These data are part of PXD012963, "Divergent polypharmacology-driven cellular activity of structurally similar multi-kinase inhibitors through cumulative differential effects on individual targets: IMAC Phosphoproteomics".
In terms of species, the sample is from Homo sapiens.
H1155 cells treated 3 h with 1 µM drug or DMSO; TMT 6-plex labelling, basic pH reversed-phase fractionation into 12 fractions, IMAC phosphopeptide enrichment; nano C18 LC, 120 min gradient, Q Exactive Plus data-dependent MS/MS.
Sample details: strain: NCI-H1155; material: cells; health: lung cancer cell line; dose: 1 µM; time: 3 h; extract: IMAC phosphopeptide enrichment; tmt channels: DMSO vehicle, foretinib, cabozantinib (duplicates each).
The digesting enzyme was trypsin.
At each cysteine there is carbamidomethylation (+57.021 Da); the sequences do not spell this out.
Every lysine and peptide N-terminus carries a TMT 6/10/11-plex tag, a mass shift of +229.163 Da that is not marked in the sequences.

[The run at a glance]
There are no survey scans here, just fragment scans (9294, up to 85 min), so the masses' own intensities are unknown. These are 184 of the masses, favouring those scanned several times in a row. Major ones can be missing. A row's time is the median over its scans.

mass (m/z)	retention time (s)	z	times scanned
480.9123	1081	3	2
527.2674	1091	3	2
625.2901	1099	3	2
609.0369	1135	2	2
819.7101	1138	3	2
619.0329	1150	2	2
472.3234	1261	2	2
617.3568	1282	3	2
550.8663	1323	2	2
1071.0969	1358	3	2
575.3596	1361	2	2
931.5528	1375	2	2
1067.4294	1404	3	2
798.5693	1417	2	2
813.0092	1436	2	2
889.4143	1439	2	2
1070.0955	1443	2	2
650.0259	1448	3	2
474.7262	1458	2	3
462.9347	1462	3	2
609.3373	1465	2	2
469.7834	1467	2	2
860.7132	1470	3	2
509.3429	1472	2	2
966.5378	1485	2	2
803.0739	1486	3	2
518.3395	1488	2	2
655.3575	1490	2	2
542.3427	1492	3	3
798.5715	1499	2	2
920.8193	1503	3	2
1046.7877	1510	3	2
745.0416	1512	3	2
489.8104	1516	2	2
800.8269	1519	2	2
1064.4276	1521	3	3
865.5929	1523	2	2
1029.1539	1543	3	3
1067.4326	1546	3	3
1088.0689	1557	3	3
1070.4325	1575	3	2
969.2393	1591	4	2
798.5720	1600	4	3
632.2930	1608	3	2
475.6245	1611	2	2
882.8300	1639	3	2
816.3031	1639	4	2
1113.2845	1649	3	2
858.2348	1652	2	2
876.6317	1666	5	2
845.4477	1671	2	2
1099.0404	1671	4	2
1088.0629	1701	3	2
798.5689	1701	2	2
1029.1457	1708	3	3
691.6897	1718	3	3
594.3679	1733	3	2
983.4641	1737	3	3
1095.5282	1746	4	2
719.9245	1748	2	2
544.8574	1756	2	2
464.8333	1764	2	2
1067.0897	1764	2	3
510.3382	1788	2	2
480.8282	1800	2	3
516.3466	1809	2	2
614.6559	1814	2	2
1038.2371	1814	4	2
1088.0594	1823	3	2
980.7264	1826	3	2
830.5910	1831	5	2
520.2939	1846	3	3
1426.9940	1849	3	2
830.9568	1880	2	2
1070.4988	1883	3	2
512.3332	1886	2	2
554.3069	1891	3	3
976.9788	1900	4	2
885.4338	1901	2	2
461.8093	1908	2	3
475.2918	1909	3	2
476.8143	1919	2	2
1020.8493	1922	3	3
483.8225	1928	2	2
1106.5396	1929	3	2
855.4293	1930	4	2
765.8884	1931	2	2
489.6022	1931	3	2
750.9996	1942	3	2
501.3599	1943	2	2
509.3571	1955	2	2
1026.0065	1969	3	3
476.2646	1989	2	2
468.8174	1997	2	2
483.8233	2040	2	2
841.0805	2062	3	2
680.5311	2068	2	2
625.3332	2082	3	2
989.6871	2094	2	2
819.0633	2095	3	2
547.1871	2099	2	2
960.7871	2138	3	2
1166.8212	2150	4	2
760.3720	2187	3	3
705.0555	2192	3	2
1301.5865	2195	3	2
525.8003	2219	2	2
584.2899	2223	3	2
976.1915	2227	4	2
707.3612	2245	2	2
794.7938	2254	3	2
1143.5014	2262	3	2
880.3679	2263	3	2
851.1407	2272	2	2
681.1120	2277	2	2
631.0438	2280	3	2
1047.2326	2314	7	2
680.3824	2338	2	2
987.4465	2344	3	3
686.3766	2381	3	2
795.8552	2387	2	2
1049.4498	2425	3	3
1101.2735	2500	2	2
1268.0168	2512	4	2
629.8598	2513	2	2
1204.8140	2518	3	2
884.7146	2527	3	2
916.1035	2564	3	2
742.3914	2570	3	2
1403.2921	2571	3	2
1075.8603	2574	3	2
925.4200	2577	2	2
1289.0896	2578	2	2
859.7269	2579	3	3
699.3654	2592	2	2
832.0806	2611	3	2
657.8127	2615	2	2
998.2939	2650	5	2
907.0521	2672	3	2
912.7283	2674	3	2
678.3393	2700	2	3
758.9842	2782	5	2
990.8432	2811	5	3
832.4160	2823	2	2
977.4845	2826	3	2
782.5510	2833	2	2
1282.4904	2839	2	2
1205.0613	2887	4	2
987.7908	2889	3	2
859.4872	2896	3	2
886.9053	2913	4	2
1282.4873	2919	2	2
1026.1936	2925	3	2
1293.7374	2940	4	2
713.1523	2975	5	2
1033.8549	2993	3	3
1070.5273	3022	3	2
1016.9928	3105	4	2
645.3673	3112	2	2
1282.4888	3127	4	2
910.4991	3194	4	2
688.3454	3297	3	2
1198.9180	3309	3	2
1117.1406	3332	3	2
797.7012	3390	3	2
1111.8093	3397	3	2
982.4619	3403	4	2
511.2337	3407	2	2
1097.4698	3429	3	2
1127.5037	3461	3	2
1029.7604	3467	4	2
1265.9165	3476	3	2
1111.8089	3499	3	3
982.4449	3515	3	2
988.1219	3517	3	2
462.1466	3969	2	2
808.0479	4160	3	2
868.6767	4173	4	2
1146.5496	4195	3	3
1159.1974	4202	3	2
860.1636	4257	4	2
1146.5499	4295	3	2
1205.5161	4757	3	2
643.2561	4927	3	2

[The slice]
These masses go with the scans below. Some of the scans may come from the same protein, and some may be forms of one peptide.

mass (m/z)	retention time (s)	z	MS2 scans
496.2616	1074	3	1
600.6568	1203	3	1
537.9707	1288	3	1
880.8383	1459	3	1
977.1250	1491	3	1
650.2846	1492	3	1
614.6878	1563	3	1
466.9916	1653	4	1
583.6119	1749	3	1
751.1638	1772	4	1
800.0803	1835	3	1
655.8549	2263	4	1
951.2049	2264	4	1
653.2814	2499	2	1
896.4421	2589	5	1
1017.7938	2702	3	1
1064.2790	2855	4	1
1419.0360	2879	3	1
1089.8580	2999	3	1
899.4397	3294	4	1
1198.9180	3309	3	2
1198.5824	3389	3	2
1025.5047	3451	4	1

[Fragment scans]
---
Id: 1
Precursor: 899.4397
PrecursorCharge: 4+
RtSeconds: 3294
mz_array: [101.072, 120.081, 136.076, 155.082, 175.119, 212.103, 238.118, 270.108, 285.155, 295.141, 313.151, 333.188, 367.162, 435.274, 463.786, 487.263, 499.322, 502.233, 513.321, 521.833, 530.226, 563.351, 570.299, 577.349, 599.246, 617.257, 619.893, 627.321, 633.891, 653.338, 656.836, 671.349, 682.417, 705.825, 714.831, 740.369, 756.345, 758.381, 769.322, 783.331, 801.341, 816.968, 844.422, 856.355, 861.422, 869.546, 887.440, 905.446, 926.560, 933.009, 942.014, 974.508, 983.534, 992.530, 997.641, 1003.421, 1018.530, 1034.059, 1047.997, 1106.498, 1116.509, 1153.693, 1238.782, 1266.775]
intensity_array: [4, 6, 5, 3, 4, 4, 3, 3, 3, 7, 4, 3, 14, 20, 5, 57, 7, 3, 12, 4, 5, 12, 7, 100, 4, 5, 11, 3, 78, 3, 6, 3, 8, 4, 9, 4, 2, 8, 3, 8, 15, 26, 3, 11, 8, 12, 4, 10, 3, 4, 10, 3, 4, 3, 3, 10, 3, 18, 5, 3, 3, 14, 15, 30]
Peak identities: y1 = 175.12; y3 = 333.19; y5 = 487.26; y7 = 769.32; y8 = 856.36; y9 = 1003.42; y10 = 1116.51; y14^2+ = 714.83; b6 = 869.55; b6^2+ = 435.27; b7 = 926.56; b7^2+ = 463.79; b8^2+ = 513.32; b9 = 1153.69; b9^2+ = 577.35; b10 = 1266.78; b10^2+ = 633.89; b11^2+ = 682.42; b14^2+ = 816.97; b16^2+ = 942.01; b17^2+ = 992.53; y6-H3PO4 = 570.30; y7-H3PO4 = 671.35; y8-H3PO4 = 758.38; y9-H3PO4 = 905.45; y10-H3PO4 = 1018.53; y14-H2O^2+ = 705.83; y15-H3PO4^2+ = 756.35; b16-H2O^2+ = 933.01; b17-H2O^2+ = 983.53; b18-H3PO4^2+ = 1034.06; a10 = 1238.78; internal PG = 155.08; internal PGG = 212.10; internal PGD = 270.11; internal GVQ = 285.16; internal PGGT = 313.15; internal PPGD = 367.16; internal PPGDY = 530.23; internal PPGDYS = 617.26; immonium Q = 101.07; immonium F = 120.08; immonium Y = 136.08
Putative peptide: RVVLGDGVQLPPGDYSTT(ph)PGGTLFSTT(ph)PGGTR picked at isotope +2
Confidence: 65%
Runners-up: RVVLGDGVQLPPGDYS(ph)TTPGGTLFSTT(ph)PGGTR picked at isotope +2, probability 15%; RVVLGDGVQLPPGDYST(ph)TPGGTLFSTT(ph)PGGTR picked at isotope +2, probability 10%
From: Eukaryotic translation initiation factor 4E-binding protein 1 (EIF4EBP1, Q13541)

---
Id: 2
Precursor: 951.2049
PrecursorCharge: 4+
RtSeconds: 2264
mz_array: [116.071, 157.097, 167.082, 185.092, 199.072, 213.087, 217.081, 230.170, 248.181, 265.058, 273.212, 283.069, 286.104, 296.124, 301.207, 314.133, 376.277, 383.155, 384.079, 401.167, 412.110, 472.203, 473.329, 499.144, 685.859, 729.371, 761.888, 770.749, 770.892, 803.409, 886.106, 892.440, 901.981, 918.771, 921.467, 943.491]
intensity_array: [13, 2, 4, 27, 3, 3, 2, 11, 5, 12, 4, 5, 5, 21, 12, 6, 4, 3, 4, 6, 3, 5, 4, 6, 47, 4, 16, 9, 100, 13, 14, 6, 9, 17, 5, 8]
Peak identities: y1 = 116.07; y2 = 283.07; y3 = 412.11; y4 = 499.14; b1 = 301.21; b7 = 943.49; b11^2+ = 685.86; b12^2+ = 729.37; b18^3+ = 803.41; b22^3+ = 921.47; y2-H3PO4 = 185.09; y2-H2O = 265.06; y3-H3PO4 = 314.13; y4-H3PO4 = 401.17; y5-H3PO4 = 472.20; b13-H3PO4^2+ = 770.89; a1 = 273.21; internal VG = 157.10; internal SE-H2O = 199.07; internal SE = 217.08; internal DST(ph) = 384.08; cleaved tag = 230.17
Putative peptide: APTTVEDRVGDST(ph)PVSEKPVSAAVDANASES(ph)P
Confidence: 60%
Runners-up: APTTVEDRVGDSTPVSEKPVS(ph)AAVDANASES(ph)P, probability 10%; APTTVEDRVGDS(ph)TPVSEKPVSAAVDANASES(ph)P, probability 10%; APTTVEDRVGDSTPVS(ph)EKPVSAAVDANASES(ph)P, probability 5%
From: Golgi reassembly-stacking protein 2 (GORASP2, Q9H8Y8)

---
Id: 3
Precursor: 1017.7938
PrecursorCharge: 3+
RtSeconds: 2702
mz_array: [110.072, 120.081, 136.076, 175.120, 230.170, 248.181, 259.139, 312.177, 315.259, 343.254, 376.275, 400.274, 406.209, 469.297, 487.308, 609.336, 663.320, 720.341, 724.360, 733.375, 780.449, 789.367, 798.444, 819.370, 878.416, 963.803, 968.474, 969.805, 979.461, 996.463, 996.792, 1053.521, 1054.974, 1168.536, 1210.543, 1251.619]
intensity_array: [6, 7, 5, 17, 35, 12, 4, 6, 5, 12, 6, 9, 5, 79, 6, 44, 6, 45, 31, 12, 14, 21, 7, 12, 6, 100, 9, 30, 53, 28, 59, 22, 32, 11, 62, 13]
Peak identities: y1 = 175.12; y5 = 609.34; y6 = 724.36; y9 = 1053.52; y10 = 1168.54; y12^2+ = 720.34; b1 = 343.25; b2 = 400.27; b6 = 878.42; y2-NH3 = 259.14; y3-NH3 = 406.21; b3-H3PO4 = 469.30; b6-H3PO4 = 780.45; a1 = 315.26; immonium F = 120.08; cleaved tag = 230.17
Putative peptide: LGS(ph)PVDNLEDM(ox)DRDDLTDDSVFTR picked at isotope +1
Confidence: 90%
From: Zinc finger protein 318 (ZNF318, Q5VUA4)

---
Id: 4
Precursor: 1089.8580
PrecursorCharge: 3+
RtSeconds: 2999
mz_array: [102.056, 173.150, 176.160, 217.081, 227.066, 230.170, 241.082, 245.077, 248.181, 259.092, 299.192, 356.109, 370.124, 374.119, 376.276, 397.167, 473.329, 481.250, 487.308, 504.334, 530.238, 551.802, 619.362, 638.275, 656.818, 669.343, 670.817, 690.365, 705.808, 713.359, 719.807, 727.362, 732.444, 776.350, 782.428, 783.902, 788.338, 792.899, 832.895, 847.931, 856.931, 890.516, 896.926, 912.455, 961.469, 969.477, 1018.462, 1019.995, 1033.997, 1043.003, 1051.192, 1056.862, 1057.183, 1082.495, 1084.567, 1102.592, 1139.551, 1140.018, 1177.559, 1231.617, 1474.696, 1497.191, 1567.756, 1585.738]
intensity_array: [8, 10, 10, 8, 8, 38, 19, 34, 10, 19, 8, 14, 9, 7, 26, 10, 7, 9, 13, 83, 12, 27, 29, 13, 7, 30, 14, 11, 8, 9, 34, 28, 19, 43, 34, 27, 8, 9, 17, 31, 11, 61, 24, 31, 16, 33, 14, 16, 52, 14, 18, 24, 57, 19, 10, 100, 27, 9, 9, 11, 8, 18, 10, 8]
Peak identities: y1 = 376.28; y2 = 504.33; y3 = 619.36; y4 = 732.44; y6 = 890.52; y8 = 1102.59; y8^2+ = 551.80; b1 = 397.17; b4 = 788.34; b6^2+ = 530.24; b8^2+ = 638.28; b9^2+ = 719.81; b10^2+ = 776.35; b11^2+ = 832.90; b12^2+ = 896.93; b14^2+ = 1018.46; y2-NH3 = 487.31; y12-NH3 = 1585.74; b4-H3PO4 = 690.37; b6-H3PO4^2+ = 481.25; b8-H3PO4 = 1177.56; b9-H3PO4^2+ = 670.82; b10-H3PO4^2+ = 727.36; b11-H3PO4^2+ = 783.90; b12-H3PO4^2+ = 847.93; b13-H3PO4^2+ = 912.46; b14-H3PO4^2+ = 969.48; b15-H3PO4^2+ = 1034.00; p-H3PO4^3+ = 1056.86; internal SE = 217.08; immonium E = 102.06; cleaved tag = 230.17
Putative peptide: S(ph)YIDRDSEYLLQENEPDGTLDQK picked at isotope +1
Confidence: 99%
From: ATP-dependent DNA/RNA helicase DHX36 (DHX36, Q9H2U1)

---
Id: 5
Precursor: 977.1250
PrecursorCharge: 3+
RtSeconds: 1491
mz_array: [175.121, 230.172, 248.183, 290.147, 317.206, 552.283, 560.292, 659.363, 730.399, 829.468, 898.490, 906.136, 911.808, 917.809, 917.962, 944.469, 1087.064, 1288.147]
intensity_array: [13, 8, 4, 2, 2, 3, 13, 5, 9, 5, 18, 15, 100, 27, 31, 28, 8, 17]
Peak identities: y1 = 175.12; y2 = 290.15; y4 = 552.28; b1 = 317.21; b3 = 560.29; b4 = 659.36; b5 = 730.40; b6 = 829.47; y13-H3PO4^2+ = 917.96; b7-H3PO4 = 898.49; cleaved tag = 230.17
Putative peptide: SQDVAVS(ph)PQQQQCS(ph)KSYVDR picked at isotope +1
Confidence: 45%
Runners-up: SQDVAVS(ph)PQQQQCSKS(ph)YVDR picked at isotope +1, probability 40%
From: Enhancer of mRNA-decapping protein 3 (EDC3, Q96F86)

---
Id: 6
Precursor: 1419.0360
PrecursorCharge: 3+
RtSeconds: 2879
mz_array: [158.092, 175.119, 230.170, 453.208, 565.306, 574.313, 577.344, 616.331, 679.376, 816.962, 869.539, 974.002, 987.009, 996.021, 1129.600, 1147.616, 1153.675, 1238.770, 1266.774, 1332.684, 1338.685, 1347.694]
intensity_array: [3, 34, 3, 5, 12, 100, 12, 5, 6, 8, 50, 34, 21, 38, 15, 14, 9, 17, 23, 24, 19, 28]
Peak identities: y1 = 175.12; y3 = 453.21; y5 = 679.38; y10 = 1147.62; y10^2+ = 574.31; b6 = 869.54; b9 = 1153.68; b9^2+ = 577.34; b10 = 1266.77; b14^2+ = 816.96; y1-NH3 = 158.09; y10-H2O = 1129.60; y10-H2O^2+ = 565.31; y19-H3PO4^2+ = 996.02; a10 = 1238.77; cleaved tag = 230.17
Putative peptide: RVVLGDGVQLPPGDYSTT(ph)PGGTLFSTT(ph)PGGTRIIYDR picked at isotope +2
Confidence: 30%
Runners-up: RVVLGDGVQLPPGDYS(ph)TTPGGTLFSTT(ph)PGGTRIIYDR picked at isotope +2, probability 10%; RVVLGDGVQLPPGDYSTT(ph)PGGTLFS(ph)TTPGGTRIIYDR picked at isotope +2, probability 5%; RVVLGDGVQLPPGDYSTTPGGTLFS(ph)TT(ph)PGGTRIIYDR picked at isotope +2, probability 5%
From: Eukaryotic translation initiation factor 4E-binding protein 1 (EIF4EBP1, Q13541), if the peptide is right

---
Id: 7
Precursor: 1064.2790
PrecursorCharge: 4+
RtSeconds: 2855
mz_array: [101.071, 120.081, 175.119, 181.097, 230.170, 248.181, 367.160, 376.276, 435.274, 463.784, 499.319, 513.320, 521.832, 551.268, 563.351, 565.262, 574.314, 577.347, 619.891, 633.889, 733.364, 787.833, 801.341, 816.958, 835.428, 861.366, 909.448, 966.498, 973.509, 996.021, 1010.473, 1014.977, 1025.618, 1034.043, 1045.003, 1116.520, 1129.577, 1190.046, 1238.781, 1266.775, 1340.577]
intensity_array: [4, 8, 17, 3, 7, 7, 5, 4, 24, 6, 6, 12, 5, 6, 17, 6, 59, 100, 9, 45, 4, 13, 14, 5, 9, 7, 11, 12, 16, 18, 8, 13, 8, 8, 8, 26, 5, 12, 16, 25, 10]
Peak identities: y1 = 175.12; y10^2+ = 574.31; y19^2+ = 1045.00; b6^2+ = 435.27; b7^2+ = 463.78; b8^2+ = 513.32; b9^2+ = 577.35; b10 = 1266.78; b10^2+ = 633.89; y19-H3PO4^2+ = 996.02; a10 = 1238.78; internal PPGD = 367.16; immonium Q = 101.07; immonium F = 120.08; cleaved tag = 230.17
Putative peptide: RVVLGDGVQLPPGDYSTT(ph)PGGTLFSTT(ph)PGGTRIIYDR picked at isotope +1
Confidence: 45%
Runners-up: RVVLGDGVQLPPGDYSTT(ph)PGGTLFS(ph)TTPGGTRIIYDR picked at isotope +1, probability 10%; RVVLGDGVQLPPGDYS(ph)TTPGGTLFSTT(ph)PGGTRIIYDR picked at isotope +1, probability 10%
From: Eukaryotic translation initiation factor 4E-binding protein 1 (EIF4EBP1, Q13541), if the peptide is right

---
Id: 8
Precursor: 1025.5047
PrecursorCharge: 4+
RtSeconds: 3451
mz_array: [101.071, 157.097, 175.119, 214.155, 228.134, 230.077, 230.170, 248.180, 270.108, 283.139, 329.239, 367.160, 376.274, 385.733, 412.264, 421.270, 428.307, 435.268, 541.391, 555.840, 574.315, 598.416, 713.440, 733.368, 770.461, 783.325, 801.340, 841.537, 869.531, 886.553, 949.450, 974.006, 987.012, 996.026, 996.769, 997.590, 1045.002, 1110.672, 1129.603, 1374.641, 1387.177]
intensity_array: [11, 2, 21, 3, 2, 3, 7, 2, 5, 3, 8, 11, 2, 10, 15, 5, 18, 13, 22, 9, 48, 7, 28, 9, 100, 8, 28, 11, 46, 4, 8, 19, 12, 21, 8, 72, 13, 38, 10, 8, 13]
Peak identities: y1 = 175.12; y10^2+ = 574.32; y19^2+ = 1045.00; b1 = 329.24; b2 = 428.31; b3 = 541.39; b4 = 598.42; b5 = 713.44; b6 = 770.46; b7 = 869.53; b8 = 997.59; b9 = 1110.67; y10-H2O = 1129.60; y19-H3PO4^2+ = 996.03; a7 = 841.54; internal GV = 157.10; internal VQ = 228.13; internal GDG = 230.08; internal PGD = 270.11; internal PPGD = 367.16; immonium Q = 101.07; cleaved tag = 230.17
Putative peptide: VVLGDGVQLPPGDYSTT(ph)PGGTLFSTT(ph)PGGTRIIYDR picked at isotope +2
Confidence: 30%
Runners-up: VVLGDGVQLPPGDYSTT(ph)PGGTLFS(ph)TTPGGTRIIYDR picked at isotope +2, probability 15%; VVLGDGVQLPPGDYS(ph)TTPGGTLFSTT(ph)PGGTRIIYDR picked at isotope +2, probability 10%; VVLGDGVQLPPGDYSTT(ph)PGGT(ph)LFSTTPGGTRIIYDR picked at isotope +2, probability 5%
From: Eukaryotic translation initiation factor 4E-binding protein 1 (EIF4EBP1, Q13541), if the peptide is right

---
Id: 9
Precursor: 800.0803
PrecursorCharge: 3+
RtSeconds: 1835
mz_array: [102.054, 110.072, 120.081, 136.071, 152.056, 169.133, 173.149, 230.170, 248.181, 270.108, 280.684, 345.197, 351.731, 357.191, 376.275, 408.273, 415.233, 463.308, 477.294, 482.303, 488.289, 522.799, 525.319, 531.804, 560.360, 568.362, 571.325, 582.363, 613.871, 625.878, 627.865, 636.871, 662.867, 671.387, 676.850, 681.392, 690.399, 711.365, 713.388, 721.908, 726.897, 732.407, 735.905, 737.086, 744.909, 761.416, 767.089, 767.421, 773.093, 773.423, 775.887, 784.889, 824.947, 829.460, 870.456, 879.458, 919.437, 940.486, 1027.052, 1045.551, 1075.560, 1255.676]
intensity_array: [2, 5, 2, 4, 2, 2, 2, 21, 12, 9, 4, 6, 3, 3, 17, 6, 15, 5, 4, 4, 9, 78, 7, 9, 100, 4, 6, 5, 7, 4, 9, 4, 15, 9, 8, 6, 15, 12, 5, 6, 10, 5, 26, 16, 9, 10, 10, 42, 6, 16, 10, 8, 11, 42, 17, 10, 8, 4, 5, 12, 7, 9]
Peak identities: y1 = 376.28; y2 = 463.31; y3 = 560.36; y3^2+ = 280.68; y5 = 732.41; y6 = 829.46; y6^2+ = 415.23; y10 = 1255.68; b1 = 345.20; b2^2+ = 351.73; b3^2+ = 408.27; b4^2+ = 488.29; b7^2+ = 676.85; b9^2+ = 784.89; b12^2+ = 919.44; y7-H2O = 940.49; b5-H3PO4^2+ = 522.80; b6-H3PO4^2+ = 571.33; b7-H3PO4^2+ = 627.87; b8-H3PO4^2+ = 671.39; b8-H2O^2+ = 711.37; b9-H3PO4^2+ = 735.91; b9-H2O^2+ = 775.89; b12-H3PO4^2+ = 870.46; p-H3PO4^3+ = 767.09; internal PGD = 270.11; immonium E = 102.05; cleaved tag = 230.17; p-H3PO4^3+ isotope = 767.42
Putative peptide: DKLCS(ph)PLSEPGDPSK picked at isotope +1
Confidence: 99%
From: Zinc finger protein 318 (ZNF318, Q5VUA4)

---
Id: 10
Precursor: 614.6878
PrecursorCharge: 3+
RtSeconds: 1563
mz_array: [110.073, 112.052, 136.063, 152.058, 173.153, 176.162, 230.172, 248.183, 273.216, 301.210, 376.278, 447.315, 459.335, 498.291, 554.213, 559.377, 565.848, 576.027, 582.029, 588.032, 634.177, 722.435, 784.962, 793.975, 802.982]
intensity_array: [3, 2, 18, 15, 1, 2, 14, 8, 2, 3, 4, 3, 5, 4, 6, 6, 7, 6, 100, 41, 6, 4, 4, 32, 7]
Peak identities: y1 = 376.28; y2 = 447.32; y4^2+ = 459.34; y6^2+ = 559.38; b1 = 301.21; y9-H3PO4^2+ = 722.44; b3-H3PO4 = 498.29; a1 = 273.22; p-H3PO4^3+ = 582.03; cleaved tag = 230.17
Putative peptide: AQS(ph)EAEKLAK
Confidence: 99%
From: Moesin (MSN, P26038)

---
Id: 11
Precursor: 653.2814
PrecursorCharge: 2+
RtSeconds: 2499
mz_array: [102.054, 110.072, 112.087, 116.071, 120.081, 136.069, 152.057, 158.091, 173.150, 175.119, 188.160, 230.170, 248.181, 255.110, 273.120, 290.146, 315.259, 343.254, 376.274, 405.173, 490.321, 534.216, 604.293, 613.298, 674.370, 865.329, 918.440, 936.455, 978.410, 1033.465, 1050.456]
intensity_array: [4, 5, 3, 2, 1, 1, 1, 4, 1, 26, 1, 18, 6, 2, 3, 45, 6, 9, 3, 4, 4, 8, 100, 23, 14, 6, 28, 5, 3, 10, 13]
Peak identities: y1 = 175.12; y2 = 290.15; y3 = 405.17; y4 = 534.22; b1 = 343.25; b2 = 490.32; y1-NH3 = 158.09; y2-NH3 = 273.12; y7-H3PO4 = 865.33; b4-H3PO4 = 674.37; b6-H3PO4 = 918.44; b7-H3PO4 = 1033.47; a1 = 315.26; p-H3PO4^2+ = 604.29; immonium E = 102.05; immonium R-NH3 = 112.09; immonium F = 120.08; cleaved tag = 230.17
Putative peptide: LFS(ph)DEDDR
Confidence: 99%
From: Protein lin-9 homolog (LIN9, Q5TKA1)

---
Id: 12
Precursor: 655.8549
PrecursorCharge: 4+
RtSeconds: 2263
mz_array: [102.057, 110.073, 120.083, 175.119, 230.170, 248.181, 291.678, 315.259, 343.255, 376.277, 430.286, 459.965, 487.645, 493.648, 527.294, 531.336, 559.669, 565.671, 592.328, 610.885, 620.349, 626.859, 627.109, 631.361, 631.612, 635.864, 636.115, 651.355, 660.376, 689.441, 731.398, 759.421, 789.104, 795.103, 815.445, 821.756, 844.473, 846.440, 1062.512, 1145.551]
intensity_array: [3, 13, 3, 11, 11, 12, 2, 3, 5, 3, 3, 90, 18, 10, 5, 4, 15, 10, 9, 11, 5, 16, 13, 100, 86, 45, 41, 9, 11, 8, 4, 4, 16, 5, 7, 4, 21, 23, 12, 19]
Peak identities: y1 = 175.12; y7^2+ = 689.44; y7^3+ = 459.97; y10^3+ = 592.33; b1 = 343.26; b2 = 430.29; b3 = 531.34; b4 = 660.38; b6 = 846.44; b8 = 1062.51; b9-H3PO4 = 1145.55; a1 = 315.26; p-H3PO4^4+ = 631.36; p-H2O^4+ = 651.36; immonium F = 120.08; cleaved tag = 230.17; p-H3PO4^4+ isotope = 631.61
Putative peptide: LSTEADTDT(ph)PKKLMFR
Confidence: 95%
From: Histone-lysine N-methyltransferase SETD2 (SETD2, Q9BYW2)

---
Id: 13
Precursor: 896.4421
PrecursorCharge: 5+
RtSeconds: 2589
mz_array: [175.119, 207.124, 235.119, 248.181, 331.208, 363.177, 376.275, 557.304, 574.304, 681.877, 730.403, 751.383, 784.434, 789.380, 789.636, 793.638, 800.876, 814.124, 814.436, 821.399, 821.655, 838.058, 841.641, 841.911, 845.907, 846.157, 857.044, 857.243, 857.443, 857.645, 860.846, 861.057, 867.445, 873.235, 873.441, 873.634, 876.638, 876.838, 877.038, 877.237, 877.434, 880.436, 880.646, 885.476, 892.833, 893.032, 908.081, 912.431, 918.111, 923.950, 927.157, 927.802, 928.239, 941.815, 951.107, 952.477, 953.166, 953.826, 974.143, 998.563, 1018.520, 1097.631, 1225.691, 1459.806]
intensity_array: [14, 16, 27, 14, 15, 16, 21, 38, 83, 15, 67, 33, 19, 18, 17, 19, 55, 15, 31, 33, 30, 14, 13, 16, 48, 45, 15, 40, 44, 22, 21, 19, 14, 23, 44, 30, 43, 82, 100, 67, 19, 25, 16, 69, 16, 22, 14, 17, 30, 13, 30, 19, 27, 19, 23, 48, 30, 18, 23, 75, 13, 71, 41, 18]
Peak identities: y1 = 175.12; y3 = 331.21; y5 = 557.30; y7 = 784.43; y8 = 885.48; y9 = 998.56; y10 = 1097.63; y11 = 1225.69; y12^2+ = 681.88; y13 = 1459.81; y13^2+ = 730.40; y24^3+ = 927.16; b19^3+ = 908.08; b4-H3PO4 = 574.30; b11-H3PO4^2+ = 800.88; p-H3PO4^5+ = 876.64; p-NH3^5+ = 892.83; internal PHQ = 363.18; p-H3PO4^5+ isotope = 876.84; p-H3PO4^5+ 2nd isotope = 877.04; p-H3PO4^5+ 3rd isotope = 877.24; p-NH3^5+ isotope = 893.03
Putative peptide: SSTS(ph)PCGTSKS(ph)PNREWEVLQPAPHQVITNLPEGVR picked at isotope +1
Confidence: 45%
Runners-up: SST(ph)SPCGTSKS(ph)PNREWEVLQPAPHQVITNLPEGVR picked at isotope +1, probability 10%; SS(ph)TSPCGTSKS(ph)PNREWEVLQPAPHQVITNLPEGVR picked at isotope +1, probability 10%; S(ph)STSPCGTSKS(ph)PNREWEVLQPAPHQVITNLPEGVR picked at isotope +1, probability 5%
From: Nuclear receptor corepressor 1 (NCOR1, O75376), if the peptide is right

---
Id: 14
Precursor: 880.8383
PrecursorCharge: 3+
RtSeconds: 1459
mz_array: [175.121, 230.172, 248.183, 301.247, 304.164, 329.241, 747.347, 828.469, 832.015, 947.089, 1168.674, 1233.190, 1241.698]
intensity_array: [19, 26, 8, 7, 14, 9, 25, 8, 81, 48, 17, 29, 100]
Peak identities: y1 = 175.12; y2 = 304.16; y5 = 747.35; b1 = 329.24; b10^2+ = 947.09; b13^2+ = 1168.67; b14^2+ = 1233.19; a1 = 301.25; cleaved tag = 230.17
Putative peptide: VLEQHKLNKDQWEER picked at isotope +1
Confidence: 80%
From: Moesin (MSN, P26038), if the peptide is right

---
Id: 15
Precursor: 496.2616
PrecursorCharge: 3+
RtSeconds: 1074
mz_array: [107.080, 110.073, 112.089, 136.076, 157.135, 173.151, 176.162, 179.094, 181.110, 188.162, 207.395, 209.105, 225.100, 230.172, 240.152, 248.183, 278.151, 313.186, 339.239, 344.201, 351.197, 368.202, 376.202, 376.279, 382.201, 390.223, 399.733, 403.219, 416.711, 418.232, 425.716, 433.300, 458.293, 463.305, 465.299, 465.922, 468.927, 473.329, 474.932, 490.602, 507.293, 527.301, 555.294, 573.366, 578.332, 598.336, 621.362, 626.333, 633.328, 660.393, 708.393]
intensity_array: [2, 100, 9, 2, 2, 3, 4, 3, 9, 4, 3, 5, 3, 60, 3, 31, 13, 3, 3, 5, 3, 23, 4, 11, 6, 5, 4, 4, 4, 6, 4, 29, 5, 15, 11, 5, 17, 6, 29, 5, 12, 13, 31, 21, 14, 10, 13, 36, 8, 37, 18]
Peak identities: y1 = 376.28; y2 = 433.30; b2 = 418.23; b3 = 555.29; b3^2+ = 278.15; b4 = 626.33; b5^2+ = 382.20; b6^2+ = 425.72; y5-CH4SO = 660.39; b6-H2O^2+ = 416.71; a3 = 527.30; a4 = 598.34; p-CH4SO^3+ = 474.93; immonium H = 110.07; cleaved tag = 230.17
Putative peptide: MGHAHSGM(ox)GK
Confidence: 95%
Runners-up: MGHAH(ox)SGMGK, probability 5%
From: Synapsin-1 (SYN1, P17600)

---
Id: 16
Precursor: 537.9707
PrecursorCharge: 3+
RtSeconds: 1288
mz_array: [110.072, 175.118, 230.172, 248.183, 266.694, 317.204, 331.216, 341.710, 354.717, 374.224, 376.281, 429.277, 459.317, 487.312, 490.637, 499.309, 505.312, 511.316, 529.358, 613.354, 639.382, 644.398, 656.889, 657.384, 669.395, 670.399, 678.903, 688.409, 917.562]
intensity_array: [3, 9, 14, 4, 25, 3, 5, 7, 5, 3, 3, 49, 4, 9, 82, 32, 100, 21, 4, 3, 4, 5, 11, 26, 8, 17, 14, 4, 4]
Peak identities: y1 = 175.12; y2^2+ = 266.69; y3^2+ = 331.22; y5^2+ = 429.28; b1 = 317.20; b2 = 374.22; b3 = 487.31; y3-NH3 = 644.40; b5-H3PO4 = 657.38; a3 = 459.32; p-H3PO4^3+ = 505.31; cleaved tag = 230.17
Putative peptide: SGITS(ph)PVEKR
Confidence: 90%
Runners-up: SGIT(ph)SPVEKR, probability 10%
From: Histone-lysine N-methyltransferase 2D (KMT2D, O14686)

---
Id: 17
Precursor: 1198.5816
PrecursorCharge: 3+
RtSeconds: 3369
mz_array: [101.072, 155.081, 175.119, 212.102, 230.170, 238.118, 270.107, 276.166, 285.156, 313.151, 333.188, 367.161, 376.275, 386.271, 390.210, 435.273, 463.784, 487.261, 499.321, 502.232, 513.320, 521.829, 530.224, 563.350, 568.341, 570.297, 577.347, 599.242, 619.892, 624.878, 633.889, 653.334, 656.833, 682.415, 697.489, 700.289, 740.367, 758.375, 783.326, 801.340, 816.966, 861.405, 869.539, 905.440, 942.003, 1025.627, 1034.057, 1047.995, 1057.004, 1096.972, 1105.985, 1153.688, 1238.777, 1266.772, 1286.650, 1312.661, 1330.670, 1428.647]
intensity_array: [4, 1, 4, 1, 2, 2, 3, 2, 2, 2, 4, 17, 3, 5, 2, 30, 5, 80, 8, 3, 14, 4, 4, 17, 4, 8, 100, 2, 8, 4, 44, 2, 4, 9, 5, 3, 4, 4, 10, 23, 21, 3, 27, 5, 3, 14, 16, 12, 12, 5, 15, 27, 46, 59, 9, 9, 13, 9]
Peak identities: y1 = 175.12; y2 = 276.17; y3 = 333.19; y4 = 390.21; y5 = 487.26; y14 = 1428.65; b1 = 386.27; b4 = 697.49; b6 = 869.54; b6^2+ = 435.27; b7^2+ = 463.78; b8 = 1025.63; b8^2+ = 513.32; b9 = 1153.69; b9^2+ = 577.35; b10 = 1266.77; b10^2+ = 633.89; b11^2+ = 682.42; b14^2+ = 816.97; y6-H3PO4 = 570.30; y8-H3PO4 = 758.38; y9-H3PO4 = 905.44; y14-H3PO4 = 1330.67; b9-H2O^2+ = 568.34; b10-H2O^2+ = 624.88; b18-H3PO4^2+ = 1034.06; b23-H2O^2+ = 1286.65; a10 = 1238.78; internal PG = 155.08; internal PGG = 212.10; internal PGD = 270.11; internal GVQ = 285.16; internal PGGT = 313.15; internal PPGD = 367.16; internal PPGDY = 530.22; immonium Q = 101.07; cleaved tag = 230.17
Putative peptide: RVVLGDGVQLPPGDYSTT(ph)PGGTLFSTT(ph)PGGTR picked at isotope +1
Confidence: 75%
Runners-up: RVVLGDGVQLPPGDYS(ph)TTPGGTLFSTT(ph)PGGTR picked at isotope +1, probability 10%; RVVLGDGVQLPPGDYST(ph)TPGGTLFSTT(ph)PGGTR picked at isotope +1, probability 5%
From: Eukaryotic translation initiation factor 4E-binding protein 1 (EIF4EBP1, Q13541)

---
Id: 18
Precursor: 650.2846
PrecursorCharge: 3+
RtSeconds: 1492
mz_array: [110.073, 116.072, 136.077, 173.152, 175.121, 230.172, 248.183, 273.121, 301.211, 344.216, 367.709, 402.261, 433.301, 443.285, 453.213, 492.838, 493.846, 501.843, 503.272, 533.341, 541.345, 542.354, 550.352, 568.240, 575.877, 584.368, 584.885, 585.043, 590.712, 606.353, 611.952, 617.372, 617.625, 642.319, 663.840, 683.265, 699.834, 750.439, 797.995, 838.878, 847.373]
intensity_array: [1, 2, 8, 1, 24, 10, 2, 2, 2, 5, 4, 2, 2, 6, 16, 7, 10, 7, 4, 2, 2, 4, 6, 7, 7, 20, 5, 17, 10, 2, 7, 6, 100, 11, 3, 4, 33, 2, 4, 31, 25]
Peak identities: y1 = 175.12; y3 = 453.21; y4 = 568.24; y5 = 683.27; b1 = 344.22; b2 = 443.29; b3 = 606.35; y2-NH3 = 273.12; b7-H3PO4^2+ = 503.27; b9-H3PO4^2+ = 642.32; b10-H3PO4^2+ = 699.83; b12-H3PO4^2+ = 838.88; p-H3PO4^3+ = 617.63; immonium Y = 136.08; cleaved tag = 230.17
Putative peptide: NVYS(ph)SSRYDDYDR
Confidence: 35%
Runners-up: NVYSS(ph)SRYDDYDR, probability 30%; NVYSSS(ph)RYDDYDR, probability 30%
From: Serine/arginine-rich splicing factor 10 (SRSF10, O75494)

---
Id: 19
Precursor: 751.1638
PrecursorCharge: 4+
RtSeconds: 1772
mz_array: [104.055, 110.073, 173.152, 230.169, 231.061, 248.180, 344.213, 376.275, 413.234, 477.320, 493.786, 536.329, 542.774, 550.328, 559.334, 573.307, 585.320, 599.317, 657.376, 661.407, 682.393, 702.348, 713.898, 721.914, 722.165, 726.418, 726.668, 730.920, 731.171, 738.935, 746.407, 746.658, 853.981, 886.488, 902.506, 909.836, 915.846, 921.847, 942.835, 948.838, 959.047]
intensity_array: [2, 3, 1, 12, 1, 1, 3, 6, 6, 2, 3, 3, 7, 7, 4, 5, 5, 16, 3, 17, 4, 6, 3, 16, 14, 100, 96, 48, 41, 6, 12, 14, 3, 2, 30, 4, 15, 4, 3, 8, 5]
Peak identities: y1 = 376.28; y2 = 477.32; y4 = 661.41; y8^2+ = 682.39; y9^2+ = 738.94; y11^2+ = 853.98; y12^2+ = 902.51; y13^2+ = 959.05; b1 = 344.21; b5^2+ = 542.77; b6^2+ = 599.32; b2-H3PO4 = 413.23; b5-H3PO4^2+ = 493.79; b6-H3PO4^2+ = 550.33; b9-H3PO4^2+ = 713.90; p-H3PO4^4+ = 726.42; p-H2O^4+ = 746.41; p-NH3^4+ = 746.66; cleaved tag = 230.17; p-H3PO4^4+ isotope = 726.67
Putative peptide: NS(ph)SEKLPTELSKEEPSTK picked at isotope +1
Confidence: 80%
Runners-up: NSS(ph)EKLPTELSKEEPSTK picked at isotope +1, probability 15%
From: Coilin (COIL, P38432)

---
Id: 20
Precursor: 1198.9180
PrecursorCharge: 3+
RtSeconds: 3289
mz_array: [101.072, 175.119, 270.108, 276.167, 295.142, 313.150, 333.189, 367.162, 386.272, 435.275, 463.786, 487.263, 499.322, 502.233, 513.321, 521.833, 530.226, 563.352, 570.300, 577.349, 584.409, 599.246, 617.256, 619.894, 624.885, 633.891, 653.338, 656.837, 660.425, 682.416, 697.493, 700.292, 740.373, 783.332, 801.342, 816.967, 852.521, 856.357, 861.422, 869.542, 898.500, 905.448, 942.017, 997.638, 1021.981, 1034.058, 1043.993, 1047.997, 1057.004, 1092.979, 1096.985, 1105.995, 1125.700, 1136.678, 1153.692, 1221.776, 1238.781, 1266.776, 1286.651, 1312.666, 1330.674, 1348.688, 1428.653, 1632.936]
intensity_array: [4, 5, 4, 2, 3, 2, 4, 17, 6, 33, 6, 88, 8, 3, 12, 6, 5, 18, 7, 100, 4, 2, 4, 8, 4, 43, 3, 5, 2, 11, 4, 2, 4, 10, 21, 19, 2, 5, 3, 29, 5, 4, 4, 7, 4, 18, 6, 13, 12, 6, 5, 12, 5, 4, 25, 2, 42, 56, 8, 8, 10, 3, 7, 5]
Peak identities: y1 = 175.12; y2 = 276.17; y3 = 333.19; y5 = 487.26; y8 = 856.36; y14 = 1428.65; b1 = 386.27; b3 = 584.41; b4 = 697.49; b6 = 869.54; b6^2+ = 435.28; b7^2+ = 463.79; b8^2+ = 513.32; b9 = 1153.69; b9^2+ = 577.35; b10 = 1266.78; b10^2+ = 633.89; b11^2+ = 682.42; b14 = 1632.94; b14^2+ = 816.97; b15^2+ = 898.50; b16^2+ = 942.02; y6-H3PO4 = 570.30; y9-H3PO4 = 905.45; y14-H3PO4 = 1330.67; b6-NH3 = 852.52; b10-H2O^2+ = 624.89; b18-H3PO4^2+ = 1034.06; b23-H2O^2+ = 1286.65; a9 = 1125.70; a10 = 1238.78; internal PGD = 270.11; internal PGGT = 313.15; internal PPGD = 367.16; internal PPGDY = 530.23; internal PPGDYS = 617.26; immonium Q = 101.07
Putative peptide: RVVLGDGVQLPPGDYSTT(ph)PGGTLFSTT(ph)PGGTR picked at isotope +2
Confidence: 80%
Runners-up: RVVLGDGVQLPPGDYST(ph)TPGGTLFSTT(ph)PGGTR picked at isotope +2, probability 10%
From: Eukaryotic translation initiation factor 4E-binding protein 1 (EIF4EBP1, Q13541)

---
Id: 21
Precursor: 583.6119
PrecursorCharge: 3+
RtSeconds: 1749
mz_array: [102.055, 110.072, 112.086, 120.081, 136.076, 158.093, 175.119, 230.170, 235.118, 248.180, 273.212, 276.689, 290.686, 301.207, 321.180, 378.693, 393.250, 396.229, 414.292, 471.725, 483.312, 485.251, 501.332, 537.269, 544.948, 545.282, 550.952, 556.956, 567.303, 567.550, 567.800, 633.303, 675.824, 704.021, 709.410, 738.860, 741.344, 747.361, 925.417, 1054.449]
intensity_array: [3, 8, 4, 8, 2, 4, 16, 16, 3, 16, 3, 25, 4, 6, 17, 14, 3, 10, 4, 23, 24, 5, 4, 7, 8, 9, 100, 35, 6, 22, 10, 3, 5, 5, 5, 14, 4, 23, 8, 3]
Peak identities: y1 = 175.12; y3 = 485.25; y4^2+ = 321.18; y5^2+ = 378.69; y7^2+ = 471.73; b1 = 301.21; b2 = 414.29; y1-NH3 = 158.09; y7-NH3 = 925.42; y8-NH3 = 1054.45; y11-H3PO4^2+ = 675.82; b3-H3PO4 = 483.31; b5-H3PO4 = 709.41; a1 = 273.21; p-H3PO4^3+ = 550.95; immonium E = 102.06; immonium R-NH3 = 112.09; immonium F = 120.08; immonium Y = 136.08; cleaved tag = 230.17
Putative peptide: AIS(ph)PEGEDRFYR
Confidence: 99%
From: Rho GTPase-activating protein 32 (ARHGAP32, A7KAX9)

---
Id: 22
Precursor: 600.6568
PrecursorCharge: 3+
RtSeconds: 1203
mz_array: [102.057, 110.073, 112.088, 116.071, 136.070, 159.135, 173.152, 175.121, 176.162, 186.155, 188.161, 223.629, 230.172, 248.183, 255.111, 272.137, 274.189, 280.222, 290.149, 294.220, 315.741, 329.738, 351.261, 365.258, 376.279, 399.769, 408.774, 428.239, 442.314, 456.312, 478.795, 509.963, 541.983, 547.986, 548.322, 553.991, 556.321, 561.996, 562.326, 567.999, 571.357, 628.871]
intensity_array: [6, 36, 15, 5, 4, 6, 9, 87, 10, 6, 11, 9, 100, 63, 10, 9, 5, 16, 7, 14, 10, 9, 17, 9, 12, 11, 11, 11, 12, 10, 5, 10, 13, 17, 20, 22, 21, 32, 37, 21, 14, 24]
Peak identities: y1 = 175.12; y2 = 290.15; y3^2+ = 223.63; b1^2+ = 294.22; b2^2+ = 329.74; b3^2+ = 365.26; y2-H2O = 272.14; y3-H2O = 428.24; b4-H3PO4^2+ = 399.77; b5-H3PO4^2+ = 456.31; b7-H3PO4^2+ = 571.36; b8-H3PO4^2+ = 628.87; p-H3PO4^3+ = 568.00; immonium E = 102.06; immonium R-NH3 = 112.09; cleaved tag = 230.17
Putative peptide: KAAS(ph)LTEDRDR
Confidence: 80%
Runners-up: KAASLT(ph)EDRDR, probability 20%
From: Eukaryotic translation initiation factor 4 gamma 1 (EIF4G1, Q04637)

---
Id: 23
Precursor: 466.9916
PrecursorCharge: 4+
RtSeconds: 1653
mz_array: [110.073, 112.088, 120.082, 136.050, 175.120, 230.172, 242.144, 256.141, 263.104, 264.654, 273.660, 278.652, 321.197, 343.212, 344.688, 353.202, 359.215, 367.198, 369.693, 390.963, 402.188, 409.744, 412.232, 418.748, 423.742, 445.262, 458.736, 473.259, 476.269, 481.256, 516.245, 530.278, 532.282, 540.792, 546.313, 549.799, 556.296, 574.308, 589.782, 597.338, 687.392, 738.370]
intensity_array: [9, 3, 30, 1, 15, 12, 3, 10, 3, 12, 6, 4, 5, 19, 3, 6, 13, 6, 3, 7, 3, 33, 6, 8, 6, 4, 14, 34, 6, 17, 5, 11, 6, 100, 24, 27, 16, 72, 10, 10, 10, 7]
Peak identities: y1 = 175.12; y3 = 343.21; y6^2+ = 402.19; y7^2+ = 458.74; y8^2+ = 516.25; y9^2+ = 589.78; b1 = 359.22; b2 = 473.26; b3 = 574.31; b4 = 687.39; y4-H3PO4 = 412.23; y6-H3PO4^2+ = 353.20; y7-H3PO4^2+ = 409.74; y9-H3PO4^2+ = 540.79; y10-H3PO4^2+ = 597.34; b3-H2O = 556.30; a2 = 445.26; a3 = 546.31; internal FD = 263.10; immonium H = 110.07; immonium R-NH3 = 112.09; immonium F = 120.08; cleaved tag = 230.17
Putative peptide: ENTLFDIHRS(ph)PAR
Confidence: 99%
From: ATPase family AAA domain-containing protein 2B (ATAD2B, Q9ULI0)

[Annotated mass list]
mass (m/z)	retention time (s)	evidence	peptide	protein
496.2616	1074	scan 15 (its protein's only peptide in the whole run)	MGHAHSGM(ox)GK (site uncertain)	SYN1 (rests on one peptide)
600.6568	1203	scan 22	KAAS(ph)LTEDRDR (site uncertain)	EIF4G1
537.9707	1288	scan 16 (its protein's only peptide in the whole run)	SGITS(ph)PVEKR (site uncertain)	KMT2D (rests on one peptide)
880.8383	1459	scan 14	VLEQHKLNKDQWEER picked at isotope +1 (uncertain)	MSN, if the peptide is right
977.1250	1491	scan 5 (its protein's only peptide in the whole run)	SQDVAVS(ph)PQQQQCS(ph)KSYVDR picked at isotope +1 (site uncertain)	EDC3 (rests on one peptide)
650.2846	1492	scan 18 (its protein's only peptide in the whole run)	NVYS(ph)SSRYDDYDR (site uncertain)	SRSF10 (rests on one peptide)
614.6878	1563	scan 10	AQS(ph)EAEKLAK	MSN
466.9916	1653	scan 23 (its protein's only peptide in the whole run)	ENTLFDIHRS(ph)PAR	ATAD2B (rests on one peptide)
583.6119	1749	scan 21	AIS(ph)PEGEDRFYR	ARHGAP32
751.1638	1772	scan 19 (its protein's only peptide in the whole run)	NS(ph)SEKLPTELSKEEPSTK picked at isotope +1 (site uncertain)	COIL (rests on one peptide)
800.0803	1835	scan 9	DKLCS(ph)PLSEPGDPSK picked at isotope +1	ZNF318
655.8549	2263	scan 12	LSTEADTDT(ph)PKKLMFR	SETD2
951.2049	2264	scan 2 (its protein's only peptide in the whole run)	APTTVEDRVGDST(ph)PVSEKPVSAAVDANASES(ph)P (site uncertain)	GORASP2 (rests on one peptide)
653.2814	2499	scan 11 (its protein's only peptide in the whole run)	LFS(ph)DEDDR	LIN9 (rests on one peptide)
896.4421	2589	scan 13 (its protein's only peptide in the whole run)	SSTS(ph)PCGTSKS(ph)PNREWEVLQPAPHQVITNLPEGVR picked at isotope +1 (only a guess)	NCOR1, if the peptide is right (rests on one peptide)
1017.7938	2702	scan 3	LGS(ph)PVDNLEDM(ox)DRDDLTDDSVFTR picked at isotope +1	ZNF318
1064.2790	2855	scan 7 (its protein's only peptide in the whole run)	RVVLGDGVQLPPGDYSTT(ph)PGGTLFSTT(ph)PGGTRIIYDR picked at isotope +1 (only a guess)	EIF4EBP1, if the peptide is right (rests on one peptide)
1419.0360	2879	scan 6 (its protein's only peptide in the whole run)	RVVLGDGVQLPPGDYSTT(ph)PGGTLFSTT(ph)PGGTRIIYDR picked at isotope +2 (only a guess)	EIF4EBP1, if the peptide is right (rests on one peptide)
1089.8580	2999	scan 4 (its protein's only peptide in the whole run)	S(ph)YIDRDSEYLLQENEPDGTLDQK picked at isotope +1	DHX36 (rests on one peptide)
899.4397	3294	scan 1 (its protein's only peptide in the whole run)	RVVLGDGVQLPPGDYSTT(ph)PGGTLFSTT(ph)PGGTR picked at isotope +2 (site uncertain)	EIF4EBP1 (rests on one peptide)
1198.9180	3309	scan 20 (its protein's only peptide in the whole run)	RVVLGDGVQLPPGDYSTT(ph)PGGTLFSTT(ph)PGGTR picked at isotope +2 (site uncertain)	EIF4EBP1 (rests on one peptide)
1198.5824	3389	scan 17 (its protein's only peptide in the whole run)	RVVLGDGVQLPPGDYSTT(ph)PGGTLFSTT(ph)PGGTR picked at isotope +1 (site uncertain)	EIF4EBP1 (rests on one peptide)
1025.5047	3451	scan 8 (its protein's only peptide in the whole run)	VVLGDGVQLPPGDYSTT(ph)PGGTLFSTT(ph)PGGTRIIYDR picked at isotope +2 (only a guess)	EIF4EBP1, if the peptide is right (rests on one peptide)

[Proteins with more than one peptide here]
- Scans 3 and 9: 2 peptides of Zinc finger protein 318 (ZNF318, Q5VUA4). These scans cover residues 171-194 and 2185-2199 of its 2279 residues.